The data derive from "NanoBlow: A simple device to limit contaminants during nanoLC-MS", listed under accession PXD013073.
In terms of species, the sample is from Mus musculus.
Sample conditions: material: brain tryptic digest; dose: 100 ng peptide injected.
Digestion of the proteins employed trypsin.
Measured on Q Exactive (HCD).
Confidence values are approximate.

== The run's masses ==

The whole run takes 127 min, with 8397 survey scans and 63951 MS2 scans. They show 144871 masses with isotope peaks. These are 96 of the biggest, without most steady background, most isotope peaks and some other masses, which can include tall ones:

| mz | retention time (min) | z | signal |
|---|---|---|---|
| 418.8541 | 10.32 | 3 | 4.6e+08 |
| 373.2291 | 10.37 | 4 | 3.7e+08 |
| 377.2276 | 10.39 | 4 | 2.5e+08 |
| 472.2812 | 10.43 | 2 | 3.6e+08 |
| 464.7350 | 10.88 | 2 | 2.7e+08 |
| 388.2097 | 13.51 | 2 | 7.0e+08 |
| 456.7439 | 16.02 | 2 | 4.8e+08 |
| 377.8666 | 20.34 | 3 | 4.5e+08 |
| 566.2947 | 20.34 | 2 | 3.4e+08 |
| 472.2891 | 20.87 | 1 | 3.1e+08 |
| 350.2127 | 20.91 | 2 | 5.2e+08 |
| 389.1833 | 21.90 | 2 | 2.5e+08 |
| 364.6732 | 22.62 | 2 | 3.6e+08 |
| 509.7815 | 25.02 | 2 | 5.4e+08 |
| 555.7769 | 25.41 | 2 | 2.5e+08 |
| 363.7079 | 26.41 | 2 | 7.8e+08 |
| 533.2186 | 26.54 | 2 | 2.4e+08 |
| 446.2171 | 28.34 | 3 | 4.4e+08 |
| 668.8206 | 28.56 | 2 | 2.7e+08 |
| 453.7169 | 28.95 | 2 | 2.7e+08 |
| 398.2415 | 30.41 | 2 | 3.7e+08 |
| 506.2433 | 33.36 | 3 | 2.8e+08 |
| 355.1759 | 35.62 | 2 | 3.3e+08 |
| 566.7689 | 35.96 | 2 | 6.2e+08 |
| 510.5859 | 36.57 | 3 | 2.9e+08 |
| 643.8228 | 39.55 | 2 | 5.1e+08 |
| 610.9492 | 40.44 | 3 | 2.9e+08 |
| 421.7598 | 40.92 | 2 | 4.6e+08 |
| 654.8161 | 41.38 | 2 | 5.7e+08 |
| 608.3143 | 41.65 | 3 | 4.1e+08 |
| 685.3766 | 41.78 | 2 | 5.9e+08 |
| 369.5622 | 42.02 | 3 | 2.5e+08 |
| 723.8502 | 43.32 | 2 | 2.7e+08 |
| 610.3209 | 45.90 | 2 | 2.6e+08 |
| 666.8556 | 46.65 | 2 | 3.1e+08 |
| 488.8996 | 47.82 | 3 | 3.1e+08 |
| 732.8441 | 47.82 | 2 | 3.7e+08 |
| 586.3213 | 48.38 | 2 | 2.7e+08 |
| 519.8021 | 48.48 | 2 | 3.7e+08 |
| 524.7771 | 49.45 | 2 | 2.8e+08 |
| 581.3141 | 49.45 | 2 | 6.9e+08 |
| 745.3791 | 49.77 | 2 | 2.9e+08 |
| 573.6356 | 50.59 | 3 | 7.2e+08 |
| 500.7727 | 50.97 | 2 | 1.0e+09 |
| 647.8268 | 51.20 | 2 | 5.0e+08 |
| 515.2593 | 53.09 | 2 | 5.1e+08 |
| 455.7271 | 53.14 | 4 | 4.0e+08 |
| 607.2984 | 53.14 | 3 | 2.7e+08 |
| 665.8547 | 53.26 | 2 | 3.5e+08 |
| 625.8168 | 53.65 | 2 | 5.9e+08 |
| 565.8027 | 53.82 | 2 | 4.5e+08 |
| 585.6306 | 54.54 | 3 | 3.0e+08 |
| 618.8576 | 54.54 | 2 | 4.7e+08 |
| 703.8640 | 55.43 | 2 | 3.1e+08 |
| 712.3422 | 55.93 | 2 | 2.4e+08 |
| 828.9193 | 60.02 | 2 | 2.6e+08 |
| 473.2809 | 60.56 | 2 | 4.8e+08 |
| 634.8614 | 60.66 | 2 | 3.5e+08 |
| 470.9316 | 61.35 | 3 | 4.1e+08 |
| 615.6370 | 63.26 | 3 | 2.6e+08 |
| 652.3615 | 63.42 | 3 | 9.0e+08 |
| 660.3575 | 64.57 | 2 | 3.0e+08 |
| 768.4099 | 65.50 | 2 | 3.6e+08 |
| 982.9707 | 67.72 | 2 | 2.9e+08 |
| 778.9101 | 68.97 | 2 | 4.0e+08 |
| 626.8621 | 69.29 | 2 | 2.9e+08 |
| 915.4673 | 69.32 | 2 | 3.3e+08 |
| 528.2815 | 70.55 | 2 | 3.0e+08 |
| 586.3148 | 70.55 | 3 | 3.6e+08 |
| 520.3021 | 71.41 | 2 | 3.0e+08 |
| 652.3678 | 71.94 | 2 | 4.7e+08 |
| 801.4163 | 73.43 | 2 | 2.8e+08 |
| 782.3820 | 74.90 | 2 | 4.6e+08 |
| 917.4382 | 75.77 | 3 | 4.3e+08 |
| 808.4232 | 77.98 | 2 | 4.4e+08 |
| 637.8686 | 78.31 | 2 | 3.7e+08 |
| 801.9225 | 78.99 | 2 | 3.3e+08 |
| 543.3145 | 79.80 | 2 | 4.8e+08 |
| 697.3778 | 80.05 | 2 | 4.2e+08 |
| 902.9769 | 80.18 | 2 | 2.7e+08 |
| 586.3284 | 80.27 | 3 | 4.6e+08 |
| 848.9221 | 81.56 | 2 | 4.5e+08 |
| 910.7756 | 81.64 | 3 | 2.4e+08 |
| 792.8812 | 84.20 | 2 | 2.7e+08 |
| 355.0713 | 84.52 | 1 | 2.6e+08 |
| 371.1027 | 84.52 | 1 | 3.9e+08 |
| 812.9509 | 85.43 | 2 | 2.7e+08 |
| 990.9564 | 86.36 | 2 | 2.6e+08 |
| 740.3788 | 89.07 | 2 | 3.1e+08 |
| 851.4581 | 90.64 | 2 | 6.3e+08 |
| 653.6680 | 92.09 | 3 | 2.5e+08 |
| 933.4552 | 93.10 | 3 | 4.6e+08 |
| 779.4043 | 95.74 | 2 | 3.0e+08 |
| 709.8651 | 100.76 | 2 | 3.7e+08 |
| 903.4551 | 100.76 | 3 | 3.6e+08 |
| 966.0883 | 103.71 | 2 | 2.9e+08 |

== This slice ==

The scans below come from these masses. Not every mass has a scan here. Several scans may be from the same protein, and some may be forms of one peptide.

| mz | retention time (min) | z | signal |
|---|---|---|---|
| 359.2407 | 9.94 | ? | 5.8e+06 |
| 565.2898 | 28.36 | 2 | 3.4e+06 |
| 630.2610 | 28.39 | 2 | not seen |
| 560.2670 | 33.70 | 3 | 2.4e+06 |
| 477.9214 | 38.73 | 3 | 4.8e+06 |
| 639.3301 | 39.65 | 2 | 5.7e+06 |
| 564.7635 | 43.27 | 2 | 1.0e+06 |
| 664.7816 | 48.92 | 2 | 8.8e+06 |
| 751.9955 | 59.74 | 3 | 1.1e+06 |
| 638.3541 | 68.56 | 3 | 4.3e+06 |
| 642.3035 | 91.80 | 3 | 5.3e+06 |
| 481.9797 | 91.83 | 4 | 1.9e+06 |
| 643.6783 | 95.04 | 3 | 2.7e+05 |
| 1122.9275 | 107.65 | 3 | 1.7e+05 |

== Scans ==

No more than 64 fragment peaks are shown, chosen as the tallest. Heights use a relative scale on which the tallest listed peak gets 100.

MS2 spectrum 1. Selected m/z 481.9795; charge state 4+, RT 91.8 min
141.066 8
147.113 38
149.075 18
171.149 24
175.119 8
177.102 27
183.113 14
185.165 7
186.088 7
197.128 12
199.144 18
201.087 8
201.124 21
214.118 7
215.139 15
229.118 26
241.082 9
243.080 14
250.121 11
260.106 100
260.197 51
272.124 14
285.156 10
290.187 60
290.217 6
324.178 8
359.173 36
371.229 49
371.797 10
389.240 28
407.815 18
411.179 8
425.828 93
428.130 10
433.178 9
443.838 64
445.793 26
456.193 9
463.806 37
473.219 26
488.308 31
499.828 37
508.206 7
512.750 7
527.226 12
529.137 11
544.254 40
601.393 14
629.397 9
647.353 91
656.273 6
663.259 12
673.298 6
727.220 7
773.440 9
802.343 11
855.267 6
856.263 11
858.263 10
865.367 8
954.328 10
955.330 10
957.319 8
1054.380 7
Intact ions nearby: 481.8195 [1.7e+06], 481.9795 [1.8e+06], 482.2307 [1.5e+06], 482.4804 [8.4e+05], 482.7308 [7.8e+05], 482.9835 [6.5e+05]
Proposed peptide: MQVNAEEVVVGDLVEIK + an iron(III) ion in place of three protons (+52.911 Da) (site open) 90%
Protein: Sodium/potassium-transporting ATPase subunit alpha-3 (Atp1a3, Q6PIC6)
Assigned peaks:
147.11 y1
243.08 b2-NH3
260.11 b2
260.20 y2
272.12 int. VGD
285.16 int. VNA
359.17 b3
371.23 y3-H2O
389.24 y3
456.19 b4-NH3
473.22 b4
488.31 y4
527.23 b5-NH3
544.25 b5
601.39 y5
656.27 b6-NH3
673.30 b6
773.44 y7
954.33 b8
955.33 b8 13C

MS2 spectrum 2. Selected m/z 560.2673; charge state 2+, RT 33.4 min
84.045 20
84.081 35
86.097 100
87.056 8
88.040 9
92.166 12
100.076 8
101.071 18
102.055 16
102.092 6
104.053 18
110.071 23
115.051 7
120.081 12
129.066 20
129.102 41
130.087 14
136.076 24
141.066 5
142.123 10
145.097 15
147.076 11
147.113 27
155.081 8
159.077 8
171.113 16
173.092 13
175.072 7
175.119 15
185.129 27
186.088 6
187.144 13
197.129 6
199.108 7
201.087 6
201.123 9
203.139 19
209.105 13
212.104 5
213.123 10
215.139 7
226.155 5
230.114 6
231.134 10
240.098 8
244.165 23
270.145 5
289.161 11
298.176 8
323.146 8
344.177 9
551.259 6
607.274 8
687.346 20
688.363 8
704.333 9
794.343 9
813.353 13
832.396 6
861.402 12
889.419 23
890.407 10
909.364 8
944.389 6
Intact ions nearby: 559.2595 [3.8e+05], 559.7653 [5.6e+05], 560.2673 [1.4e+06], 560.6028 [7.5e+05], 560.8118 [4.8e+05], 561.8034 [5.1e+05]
Proposed peptide: no confident match

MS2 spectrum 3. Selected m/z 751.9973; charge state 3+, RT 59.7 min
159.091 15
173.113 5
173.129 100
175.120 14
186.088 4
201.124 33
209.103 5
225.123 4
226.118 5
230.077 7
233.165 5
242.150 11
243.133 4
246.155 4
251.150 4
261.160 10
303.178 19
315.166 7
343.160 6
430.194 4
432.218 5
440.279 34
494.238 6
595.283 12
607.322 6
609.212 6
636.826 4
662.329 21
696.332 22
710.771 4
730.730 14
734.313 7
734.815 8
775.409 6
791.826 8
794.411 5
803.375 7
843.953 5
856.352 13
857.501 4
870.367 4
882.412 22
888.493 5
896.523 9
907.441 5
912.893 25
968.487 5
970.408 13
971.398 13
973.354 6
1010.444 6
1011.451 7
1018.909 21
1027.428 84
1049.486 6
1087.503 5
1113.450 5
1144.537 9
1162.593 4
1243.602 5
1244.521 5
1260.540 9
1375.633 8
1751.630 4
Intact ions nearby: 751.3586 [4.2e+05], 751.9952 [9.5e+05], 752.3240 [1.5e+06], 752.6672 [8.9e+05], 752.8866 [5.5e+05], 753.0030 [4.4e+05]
Proposed peptide: TVNDLEDSYGQQWTYEQR and a sodium ion in place of a proton (+21.982 Da), position not fixed by the fragments 90%
Protein: Sodium/potassium-transporting ATPase subunit alpha-3 (Atp1a3, Q6PIC6)
Assigned peaks:
159.09 Imm-W
173.13 a2
175.12 y1
186.09 int. GQ
201.12 b2
225.12 int. LE-H2O
230.08 int. ND
243.13 int. LE
303.18 y2
315.17 b3
343.16 int. NDL
430.19 b4
432.22 y3
595.28 y4
696.33 y5
791.83 y12++
856.35 y13++
882.41 y6
912.89 y14++
970.41 y15++
1018.91 y16-NH3++
1027.43 y16++

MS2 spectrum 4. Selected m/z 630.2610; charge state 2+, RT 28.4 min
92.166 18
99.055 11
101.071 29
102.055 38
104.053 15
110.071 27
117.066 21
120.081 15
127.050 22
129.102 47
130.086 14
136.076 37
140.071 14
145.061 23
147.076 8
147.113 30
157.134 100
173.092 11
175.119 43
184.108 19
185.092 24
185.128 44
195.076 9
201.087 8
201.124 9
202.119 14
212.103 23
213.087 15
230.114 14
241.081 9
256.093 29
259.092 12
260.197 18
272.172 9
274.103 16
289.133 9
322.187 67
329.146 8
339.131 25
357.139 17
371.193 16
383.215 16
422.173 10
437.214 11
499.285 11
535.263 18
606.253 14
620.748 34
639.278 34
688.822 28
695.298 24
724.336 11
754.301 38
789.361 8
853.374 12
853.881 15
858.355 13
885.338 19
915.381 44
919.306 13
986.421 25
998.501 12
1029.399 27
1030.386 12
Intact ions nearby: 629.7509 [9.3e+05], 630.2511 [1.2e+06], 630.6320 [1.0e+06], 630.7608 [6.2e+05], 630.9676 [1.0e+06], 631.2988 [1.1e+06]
Proposed peptide: GSEAGYC[+57.0215]C[+57.0215]LSR 99%
Protein: Long-chain-fatty-acid--CoA ligase ACSBG1 (Acsbg1, Q99PU5)
Assigned peaks:
102.06 Imm-E
117.07 a2
127.05 b2-H2O
136.08 Imm-Y
145.06 b2
175.12 y1
256.09 b3-H2O
274.10 b3
535.26 y4
695.30 y5
858.36 y6
915.38 y7
986.42 y8
Probably co-isolated: QTGSMDSDDFR, 2+, precursor 629.75. Ions: b2 230.11, y2 322.19, y3 437.21, y5 639.28, y6 754.30, y7 885.34, y9 1029.40

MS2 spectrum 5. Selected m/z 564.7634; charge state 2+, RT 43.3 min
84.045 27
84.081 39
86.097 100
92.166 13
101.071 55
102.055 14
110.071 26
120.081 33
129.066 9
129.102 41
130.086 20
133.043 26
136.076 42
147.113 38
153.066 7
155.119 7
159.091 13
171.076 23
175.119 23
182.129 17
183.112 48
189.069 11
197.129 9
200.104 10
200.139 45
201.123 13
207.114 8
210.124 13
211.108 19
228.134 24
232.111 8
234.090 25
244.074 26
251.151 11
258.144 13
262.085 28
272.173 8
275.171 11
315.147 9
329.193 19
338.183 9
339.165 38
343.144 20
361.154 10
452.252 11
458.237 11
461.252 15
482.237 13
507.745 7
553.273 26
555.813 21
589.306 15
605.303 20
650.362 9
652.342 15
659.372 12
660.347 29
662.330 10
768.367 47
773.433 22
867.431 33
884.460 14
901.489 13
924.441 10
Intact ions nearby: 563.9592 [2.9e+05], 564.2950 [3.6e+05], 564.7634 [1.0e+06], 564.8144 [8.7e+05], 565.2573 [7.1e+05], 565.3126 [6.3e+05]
Proposed peptide: C[+57.0215]TVYFEGPR 99%
Protein: Prolow-density lipoprotein receptor-related protein 1 (Lrp1, Q91ZX7)
Assigned peaks:
84.05 Imm-E-H2O
102.06 Imm-E
120.08 Imm-F
133.04 a1
136.08 Imm-Y
175.12 y1
234.09 a2
244.07 b2-H2O
262.09 b2
272.17 y2
329.19 y3
343.14 b3-H2O
361.15 b3
458.24 y4
605.30 y5
768.37 y6
867.43 y7
Probably co-isolated: QVQLAQWQK, 2+, precursor 564.81. Ions: y1 147.11, b2 228.13, y2 275.17, y3 461.25, y4 589.31, y5 660.35, y6 773.43, y7 901.49

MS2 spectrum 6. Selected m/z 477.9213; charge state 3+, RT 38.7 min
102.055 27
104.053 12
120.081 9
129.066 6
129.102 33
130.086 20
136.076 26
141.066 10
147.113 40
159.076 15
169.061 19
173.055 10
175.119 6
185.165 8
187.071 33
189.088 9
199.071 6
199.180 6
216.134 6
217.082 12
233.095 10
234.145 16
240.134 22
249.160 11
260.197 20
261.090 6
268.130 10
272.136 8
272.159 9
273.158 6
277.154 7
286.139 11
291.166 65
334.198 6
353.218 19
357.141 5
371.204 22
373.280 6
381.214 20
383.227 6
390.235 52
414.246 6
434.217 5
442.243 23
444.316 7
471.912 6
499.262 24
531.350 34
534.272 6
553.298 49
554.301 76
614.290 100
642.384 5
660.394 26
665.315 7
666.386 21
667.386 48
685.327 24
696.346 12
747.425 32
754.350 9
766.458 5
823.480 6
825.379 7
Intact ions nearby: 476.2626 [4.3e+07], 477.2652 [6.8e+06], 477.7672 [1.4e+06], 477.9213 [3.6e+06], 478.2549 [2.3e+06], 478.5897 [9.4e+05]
Proposed peptide: RDVAGDASESALLK 99%
Protein: Sodium/potassium-transporting ATPase subunit alpha-3 (Atp1a3, Q6PIC6)
Assigned peaks:
102.06 Imm-E
129.10 y1-H2O
130.09 y1-NH3
147.11 y1
260.20 y2
272.14 b2
272.16 int. SAL
286.14 int. DVA
371.20 b3
373.28 y3
414.25 a4
442.24 b4
444.32 y4
471.91 parent-H2O+++
499.26 b5
531.35 y5
614.29 b6
642.38 y6-H2O
660.39 y6
685.33 b7
747.43 y7
754.35 b8-H2O

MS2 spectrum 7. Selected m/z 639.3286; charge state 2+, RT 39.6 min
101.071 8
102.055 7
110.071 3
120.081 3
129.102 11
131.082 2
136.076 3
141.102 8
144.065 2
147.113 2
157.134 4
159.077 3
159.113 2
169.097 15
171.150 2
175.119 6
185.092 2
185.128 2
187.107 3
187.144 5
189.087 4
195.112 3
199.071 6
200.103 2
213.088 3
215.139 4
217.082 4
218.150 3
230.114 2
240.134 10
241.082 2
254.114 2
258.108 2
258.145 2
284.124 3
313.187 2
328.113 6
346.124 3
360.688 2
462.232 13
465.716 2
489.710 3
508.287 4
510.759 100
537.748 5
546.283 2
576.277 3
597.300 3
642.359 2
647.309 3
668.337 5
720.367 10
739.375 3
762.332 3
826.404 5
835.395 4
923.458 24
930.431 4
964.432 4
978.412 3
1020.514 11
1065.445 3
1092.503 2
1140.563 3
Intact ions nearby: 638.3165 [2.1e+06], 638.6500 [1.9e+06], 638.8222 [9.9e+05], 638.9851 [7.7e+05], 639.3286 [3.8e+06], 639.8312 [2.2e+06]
Proposed peptide: VSAPPSAASTFSR 99%
Protein: Synaptopodin (Synpo, Q8CC35)
Assigned peaks:
120.08 Imm-F
131.08 int. SA-CO
159.08 int. SA
159.11 a2
169.10 b2-H2O
175.12 y1
185.09 int. PS
187.11 b2
189.09 int. ST
195.11 int. PP
230.11 int. SAA
240.13 b3-H2O
258.15 b3
462.23 y9++
510.76 y10++
546.28 y11++
597.30 y5
668.34 y6
739.38 y7
826.40 y8
923.46 y9
1020.51 y10

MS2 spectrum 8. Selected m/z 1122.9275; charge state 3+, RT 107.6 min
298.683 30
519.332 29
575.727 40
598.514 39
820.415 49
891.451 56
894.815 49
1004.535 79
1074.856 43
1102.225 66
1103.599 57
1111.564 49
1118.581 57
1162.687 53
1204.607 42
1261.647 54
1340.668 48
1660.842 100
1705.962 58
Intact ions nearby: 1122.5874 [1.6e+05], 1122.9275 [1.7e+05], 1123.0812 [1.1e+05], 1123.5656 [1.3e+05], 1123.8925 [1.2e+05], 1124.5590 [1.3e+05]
Proposed peptide: VISLADSHILLWDLQPSSSQAVLASSATLEGR selected as M+2 45%; VISLADSHILLWDLQ[+0.9840]PSSSQAVLASSATLEGR selected as M+1 15%; something unlisted 40%
Either deamidation, or the instrument picked a heavier isotope.
Protein: EARP and GARP complex-interacting protein 1 (Eipr1, Q8K0G5), if the peptide is right
Assigned peaks (first sequence):
820.42 y8
891.45 y9
1004.54 y10
1103.60 y11
1162.69 b11
1660.84 y17

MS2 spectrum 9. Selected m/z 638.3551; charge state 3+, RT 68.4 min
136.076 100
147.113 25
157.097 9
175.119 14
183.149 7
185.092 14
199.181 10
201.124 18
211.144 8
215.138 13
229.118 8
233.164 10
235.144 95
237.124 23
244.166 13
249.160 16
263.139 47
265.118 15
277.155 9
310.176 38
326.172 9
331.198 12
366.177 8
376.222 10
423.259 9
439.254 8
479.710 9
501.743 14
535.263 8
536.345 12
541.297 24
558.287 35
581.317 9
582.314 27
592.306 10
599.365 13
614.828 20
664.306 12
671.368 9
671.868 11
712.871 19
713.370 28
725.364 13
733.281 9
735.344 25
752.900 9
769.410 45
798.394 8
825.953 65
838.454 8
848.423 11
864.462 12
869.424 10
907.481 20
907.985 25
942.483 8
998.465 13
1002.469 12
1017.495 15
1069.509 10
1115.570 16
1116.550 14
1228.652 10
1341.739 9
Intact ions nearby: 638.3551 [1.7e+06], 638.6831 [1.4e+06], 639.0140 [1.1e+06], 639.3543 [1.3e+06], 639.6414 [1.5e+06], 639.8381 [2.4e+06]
Proposed peptide: VYLLYRPGHYDILYK 99%
Protein: Ubiquitin thioesterase OTUB1 (Otub1, Q7TQI3)
Assigned peaks:
136.08 Imm-Y
147.11 y1
201.12 int. DI-CO
229.12 int. DI
235.14 a2
249.16 int. YL-CO
263.14 b2
277.16 int. YL
310.18 y2
376.22 b3
423.26 y3
536.35 y4
541.30 b9-H2O++
712.87 y11++
713.37 y11++ 13C
769.41 y12++
825.95 y13++
907.48 y14++
907.99 y14++ 13C

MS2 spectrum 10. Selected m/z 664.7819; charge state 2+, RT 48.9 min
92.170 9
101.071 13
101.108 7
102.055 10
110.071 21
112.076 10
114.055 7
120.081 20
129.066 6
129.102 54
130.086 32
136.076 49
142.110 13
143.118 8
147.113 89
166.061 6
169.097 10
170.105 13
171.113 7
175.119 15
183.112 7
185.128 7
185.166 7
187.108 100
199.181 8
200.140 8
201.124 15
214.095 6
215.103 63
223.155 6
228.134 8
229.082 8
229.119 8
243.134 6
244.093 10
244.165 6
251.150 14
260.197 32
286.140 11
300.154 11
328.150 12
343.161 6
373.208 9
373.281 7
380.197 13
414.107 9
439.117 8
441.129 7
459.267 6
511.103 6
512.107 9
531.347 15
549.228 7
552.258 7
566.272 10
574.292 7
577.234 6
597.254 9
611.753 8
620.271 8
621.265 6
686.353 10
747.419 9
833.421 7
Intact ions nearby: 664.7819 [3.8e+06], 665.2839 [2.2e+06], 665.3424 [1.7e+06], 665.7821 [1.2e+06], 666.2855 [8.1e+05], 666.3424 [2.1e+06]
Relative to scan 6, the neutral mass is about 103.19 Da lighter. Shared peaks include that scan's y1, y2, y3, y5 and y7. Moved by the same mass: that scan's b6 to 511.10 (b5 here).
Proposed peptide: DVAGDASESALLK and an iron(III) ion in place of three protons (+52.911 Da), position not fixed by the fragments 90%
Protein: Sodium/potassium-transporting ATPase subunit alpha-3 (Atp1a3, Q6PIC6)
Assigned peaks:
101.07 int. AG-CO
101.11 Imm-K
102.06 Imm-E
129.07 int. AG
129.10 y1-H2O
130.09 y1-NH3
143.12 int. VA-CO
147.11 y1
171.11 int. VA
185.13 int. AL
187.11 a2
215.10 b2
228.13 int. VAG
260.20 y2
286.14 b3
343.16 b4
373.28 y3
511.10 b5
531.35 y5
747.42 y7

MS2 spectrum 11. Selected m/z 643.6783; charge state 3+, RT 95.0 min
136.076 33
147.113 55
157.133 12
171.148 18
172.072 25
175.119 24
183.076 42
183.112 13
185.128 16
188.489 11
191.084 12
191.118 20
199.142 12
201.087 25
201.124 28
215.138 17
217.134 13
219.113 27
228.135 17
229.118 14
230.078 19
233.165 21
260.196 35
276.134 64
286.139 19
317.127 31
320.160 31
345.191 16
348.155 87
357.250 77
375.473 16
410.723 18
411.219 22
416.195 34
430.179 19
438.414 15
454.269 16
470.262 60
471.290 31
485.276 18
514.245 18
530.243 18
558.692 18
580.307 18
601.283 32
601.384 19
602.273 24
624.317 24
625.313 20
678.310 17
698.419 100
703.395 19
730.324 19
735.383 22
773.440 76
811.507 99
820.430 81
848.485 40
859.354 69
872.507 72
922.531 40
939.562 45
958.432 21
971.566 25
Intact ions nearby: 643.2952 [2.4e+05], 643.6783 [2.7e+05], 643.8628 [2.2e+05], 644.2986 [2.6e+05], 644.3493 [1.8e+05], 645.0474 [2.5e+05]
Relative to scan 1, the neutral mass is about 4.12 Da heavier. Recurring here: scan 1's y1, y2, y5 and y7. Moved by the same mass: scan 1's b8 to 958.43.
Proposed peptide: [+57.0215]-MQVNAEEVVVGDLVEIK 75%; something unlisted 25%
Protein: Sodium/potassium-transporting ATPase subunit alpha-3 (Atp1a3, Q6PIC6), if the peptide is right
Assigned peaks:
147.11 y1
260.20 y2
286.14 int. GDL
317.13 b2
416.20 b3
471.29 y4-NH3
530.24 b4
601.28 b5
601.38 y5
698.42 y6-H2O
730.32 b6
773.44 y7
859.35 b7
872.51 y8
958.43 b8
971.57 y9

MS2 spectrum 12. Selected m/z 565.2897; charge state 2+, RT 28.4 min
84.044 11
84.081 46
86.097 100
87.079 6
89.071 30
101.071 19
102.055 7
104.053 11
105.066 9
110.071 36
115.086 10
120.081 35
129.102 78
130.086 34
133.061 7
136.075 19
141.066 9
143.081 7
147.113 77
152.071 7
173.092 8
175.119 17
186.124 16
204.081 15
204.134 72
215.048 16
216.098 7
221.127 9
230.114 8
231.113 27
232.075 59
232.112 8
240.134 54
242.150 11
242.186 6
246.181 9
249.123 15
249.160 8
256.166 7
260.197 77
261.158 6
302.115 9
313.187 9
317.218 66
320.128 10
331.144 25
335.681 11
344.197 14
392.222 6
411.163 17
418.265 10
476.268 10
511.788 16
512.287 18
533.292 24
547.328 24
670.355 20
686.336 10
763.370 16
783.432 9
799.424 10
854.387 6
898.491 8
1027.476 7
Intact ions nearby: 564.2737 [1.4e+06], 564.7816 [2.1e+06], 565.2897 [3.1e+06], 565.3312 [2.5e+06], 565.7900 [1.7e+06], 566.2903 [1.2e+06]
Proposed peptide: none found

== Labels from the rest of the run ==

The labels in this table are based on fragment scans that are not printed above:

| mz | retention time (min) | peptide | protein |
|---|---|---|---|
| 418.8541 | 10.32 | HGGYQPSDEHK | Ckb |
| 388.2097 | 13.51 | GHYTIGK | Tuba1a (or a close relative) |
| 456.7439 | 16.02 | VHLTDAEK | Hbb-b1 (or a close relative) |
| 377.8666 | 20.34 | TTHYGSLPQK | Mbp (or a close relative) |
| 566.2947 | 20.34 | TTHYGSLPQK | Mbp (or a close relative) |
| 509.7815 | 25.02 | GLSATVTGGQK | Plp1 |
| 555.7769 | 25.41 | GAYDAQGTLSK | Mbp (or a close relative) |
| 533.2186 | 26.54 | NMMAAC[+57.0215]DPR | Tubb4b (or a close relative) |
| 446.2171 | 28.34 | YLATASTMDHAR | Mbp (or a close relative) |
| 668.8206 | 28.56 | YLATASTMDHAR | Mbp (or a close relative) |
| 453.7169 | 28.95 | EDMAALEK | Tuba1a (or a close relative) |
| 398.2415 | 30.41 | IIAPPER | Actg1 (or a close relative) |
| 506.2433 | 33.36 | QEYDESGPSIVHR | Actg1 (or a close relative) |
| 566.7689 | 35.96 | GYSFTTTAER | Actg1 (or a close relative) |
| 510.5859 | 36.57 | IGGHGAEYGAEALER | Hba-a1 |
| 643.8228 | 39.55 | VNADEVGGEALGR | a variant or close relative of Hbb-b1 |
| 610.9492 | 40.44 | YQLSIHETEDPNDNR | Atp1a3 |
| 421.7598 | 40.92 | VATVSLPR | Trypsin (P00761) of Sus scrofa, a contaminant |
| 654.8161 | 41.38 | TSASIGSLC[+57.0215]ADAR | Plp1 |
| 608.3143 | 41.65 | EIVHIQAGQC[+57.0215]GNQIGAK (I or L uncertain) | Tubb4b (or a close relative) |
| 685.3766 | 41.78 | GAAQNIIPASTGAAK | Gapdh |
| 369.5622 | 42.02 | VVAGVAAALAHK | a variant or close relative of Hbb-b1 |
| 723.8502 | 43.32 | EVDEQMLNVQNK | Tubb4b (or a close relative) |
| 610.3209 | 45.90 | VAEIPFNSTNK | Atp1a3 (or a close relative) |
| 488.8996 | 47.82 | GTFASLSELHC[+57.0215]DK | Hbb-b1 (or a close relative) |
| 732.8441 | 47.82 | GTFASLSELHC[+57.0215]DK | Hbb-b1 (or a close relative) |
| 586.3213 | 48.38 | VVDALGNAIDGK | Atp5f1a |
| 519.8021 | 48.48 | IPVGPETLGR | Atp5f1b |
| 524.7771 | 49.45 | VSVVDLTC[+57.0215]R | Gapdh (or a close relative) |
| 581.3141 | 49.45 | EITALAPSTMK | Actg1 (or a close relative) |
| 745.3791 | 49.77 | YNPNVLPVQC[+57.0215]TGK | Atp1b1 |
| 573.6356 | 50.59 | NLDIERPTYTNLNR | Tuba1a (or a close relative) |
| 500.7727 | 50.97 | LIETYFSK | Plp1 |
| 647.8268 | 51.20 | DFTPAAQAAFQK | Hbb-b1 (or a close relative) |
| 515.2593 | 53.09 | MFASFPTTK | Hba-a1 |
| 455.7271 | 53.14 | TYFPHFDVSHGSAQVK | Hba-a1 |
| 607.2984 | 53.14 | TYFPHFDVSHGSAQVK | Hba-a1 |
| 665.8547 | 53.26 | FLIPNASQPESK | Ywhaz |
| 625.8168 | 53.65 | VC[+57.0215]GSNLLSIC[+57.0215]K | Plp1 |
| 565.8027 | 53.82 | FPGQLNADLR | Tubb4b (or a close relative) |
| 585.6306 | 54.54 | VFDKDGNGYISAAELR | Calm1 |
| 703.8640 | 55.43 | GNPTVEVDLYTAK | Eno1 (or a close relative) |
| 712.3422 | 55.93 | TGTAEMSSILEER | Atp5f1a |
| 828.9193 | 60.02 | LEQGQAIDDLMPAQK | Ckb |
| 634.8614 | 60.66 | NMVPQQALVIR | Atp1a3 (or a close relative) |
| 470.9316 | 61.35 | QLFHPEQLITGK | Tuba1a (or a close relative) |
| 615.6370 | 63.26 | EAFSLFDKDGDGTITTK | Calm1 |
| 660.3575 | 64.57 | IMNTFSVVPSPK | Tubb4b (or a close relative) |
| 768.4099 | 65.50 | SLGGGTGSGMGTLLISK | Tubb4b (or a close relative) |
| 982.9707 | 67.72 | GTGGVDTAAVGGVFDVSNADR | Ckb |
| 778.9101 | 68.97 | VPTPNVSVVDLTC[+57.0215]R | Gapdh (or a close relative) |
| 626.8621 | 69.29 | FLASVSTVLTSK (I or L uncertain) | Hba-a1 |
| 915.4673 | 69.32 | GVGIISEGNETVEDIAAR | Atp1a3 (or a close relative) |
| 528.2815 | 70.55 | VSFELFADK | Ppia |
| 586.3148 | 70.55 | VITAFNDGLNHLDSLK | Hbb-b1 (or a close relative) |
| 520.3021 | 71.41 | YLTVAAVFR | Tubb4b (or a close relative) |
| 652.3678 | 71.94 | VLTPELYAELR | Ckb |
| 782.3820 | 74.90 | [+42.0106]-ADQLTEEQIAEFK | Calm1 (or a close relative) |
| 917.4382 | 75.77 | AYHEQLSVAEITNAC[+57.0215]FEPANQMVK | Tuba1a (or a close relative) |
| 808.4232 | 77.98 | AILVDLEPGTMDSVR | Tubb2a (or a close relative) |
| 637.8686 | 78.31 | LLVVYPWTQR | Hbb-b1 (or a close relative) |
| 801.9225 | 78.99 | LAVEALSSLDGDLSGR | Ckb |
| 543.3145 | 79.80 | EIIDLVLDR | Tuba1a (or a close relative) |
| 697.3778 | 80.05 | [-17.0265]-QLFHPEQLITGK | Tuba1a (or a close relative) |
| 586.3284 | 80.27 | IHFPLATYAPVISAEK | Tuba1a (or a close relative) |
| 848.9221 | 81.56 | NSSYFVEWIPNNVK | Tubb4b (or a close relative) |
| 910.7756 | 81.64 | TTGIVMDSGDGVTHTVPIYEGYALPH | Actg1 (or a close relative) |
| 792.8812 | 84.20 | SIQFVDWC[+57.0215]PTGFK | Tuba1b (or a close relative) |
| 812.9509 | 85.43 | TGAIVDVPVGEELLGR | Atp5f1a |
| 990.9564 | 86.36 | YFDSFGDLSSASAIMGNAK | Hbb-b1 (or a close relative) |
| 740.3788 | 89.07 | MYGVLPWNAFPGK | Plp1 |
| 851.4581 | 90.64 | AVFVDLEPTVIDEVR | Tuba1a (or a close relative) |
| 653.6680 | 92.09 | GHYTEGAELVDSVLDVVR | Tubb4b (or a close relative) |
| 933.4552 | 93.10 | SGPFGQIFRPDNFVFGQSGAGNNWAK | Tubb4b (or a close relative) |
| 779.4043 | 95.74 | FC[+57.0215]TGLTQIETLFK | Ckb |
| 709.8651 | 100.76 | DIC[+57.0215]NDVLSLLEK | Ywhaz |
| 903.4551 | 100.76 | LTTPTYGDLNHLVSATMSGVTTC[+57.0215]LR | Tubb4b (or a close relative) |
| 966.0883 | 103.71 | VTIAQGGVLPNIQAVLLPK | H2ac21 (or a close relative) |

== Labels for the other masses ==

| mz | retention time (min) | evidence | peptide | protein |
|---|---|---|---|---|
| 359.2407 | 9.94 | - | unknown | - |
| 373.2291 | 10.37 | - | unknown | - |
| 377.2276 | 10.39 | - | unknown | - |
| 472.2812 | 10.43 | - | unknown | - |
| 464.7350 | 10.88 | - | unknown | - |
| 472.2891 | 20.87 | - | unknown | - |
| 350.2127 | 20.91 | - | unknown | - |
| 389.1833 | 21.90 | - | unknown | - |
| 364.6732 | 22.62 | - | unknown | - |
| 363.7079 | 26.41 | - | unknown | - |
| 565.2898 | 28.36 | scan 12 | unknown | - |
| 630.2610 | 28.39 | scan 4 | GSEAGYC[+57.0215]C[+57.0215]LSR | Acsbg1 |
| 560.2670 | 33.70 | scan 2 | unknown | - |
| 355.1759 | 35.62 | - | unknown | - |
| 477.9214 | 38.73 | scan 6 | RDVAGDASESALLK | Atp1a3 |
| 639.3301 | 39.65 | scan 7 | VSAPPSAASTFSR | Synpo |
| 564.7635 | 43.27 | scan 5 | C[+57.0215]TVYFEGPR | Lrp1 |
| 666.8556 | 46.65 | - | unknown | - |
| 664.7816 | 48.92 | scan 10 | DVAGDASESALLK with an iron(III) ion in place of three protons (+52.911 Da); the site is not settled | Atp1a3 |
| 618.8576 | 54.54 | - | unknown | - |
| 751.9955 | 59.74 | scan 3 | TVNDLEDSYGQQWTYEQR and a sodium ion in place of a proton (+21.982 Da), position not fixed by the fragments | Atp1a3 |
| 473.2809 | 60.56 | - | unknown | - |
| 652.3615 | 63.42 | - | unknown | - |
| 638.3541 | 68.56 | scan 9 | VYLLYRPGHYDILYK | Otub1 |
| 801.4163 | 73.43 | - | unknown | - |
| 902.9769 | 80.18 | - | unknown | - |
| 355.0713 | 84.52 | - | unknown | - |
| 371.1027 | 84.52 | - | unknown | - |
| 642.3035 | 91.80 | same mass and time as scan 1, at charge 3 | MQVNAEEVVVGDLVEIK with an iron(III) ion in place of three protons (+52.911 Da); the site is not settled | Atp1a3 |
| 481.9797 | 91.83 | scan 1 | MQVNAEEVVVGDLVEIK + an iron(III) ion in place of three protons (+52.911 Da) (site open) | Atp1a3 |
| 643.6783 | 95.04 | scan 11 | [+57.0215]-MQVNAEEVVVGDLVEIK (uncertain) | Atp1a3, if the peptide is right |
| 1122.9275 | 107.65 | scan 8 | VISLADSHILLWDLQPSSSQAVLASSATLEGR selected as M+2 (only a guess) | Eipr1, if the peptide is right |

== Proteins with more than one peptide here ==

- Scans 1, 3, 6 and 10: 4 peptides of Sodium/potassium-transporting ATPase subunit alpha-3 (Atp1a3, Q6PIC6). These scans cover residues 168-184, 435-448 and 884-901 of its 1013 residues. Scan 11 may belong here too.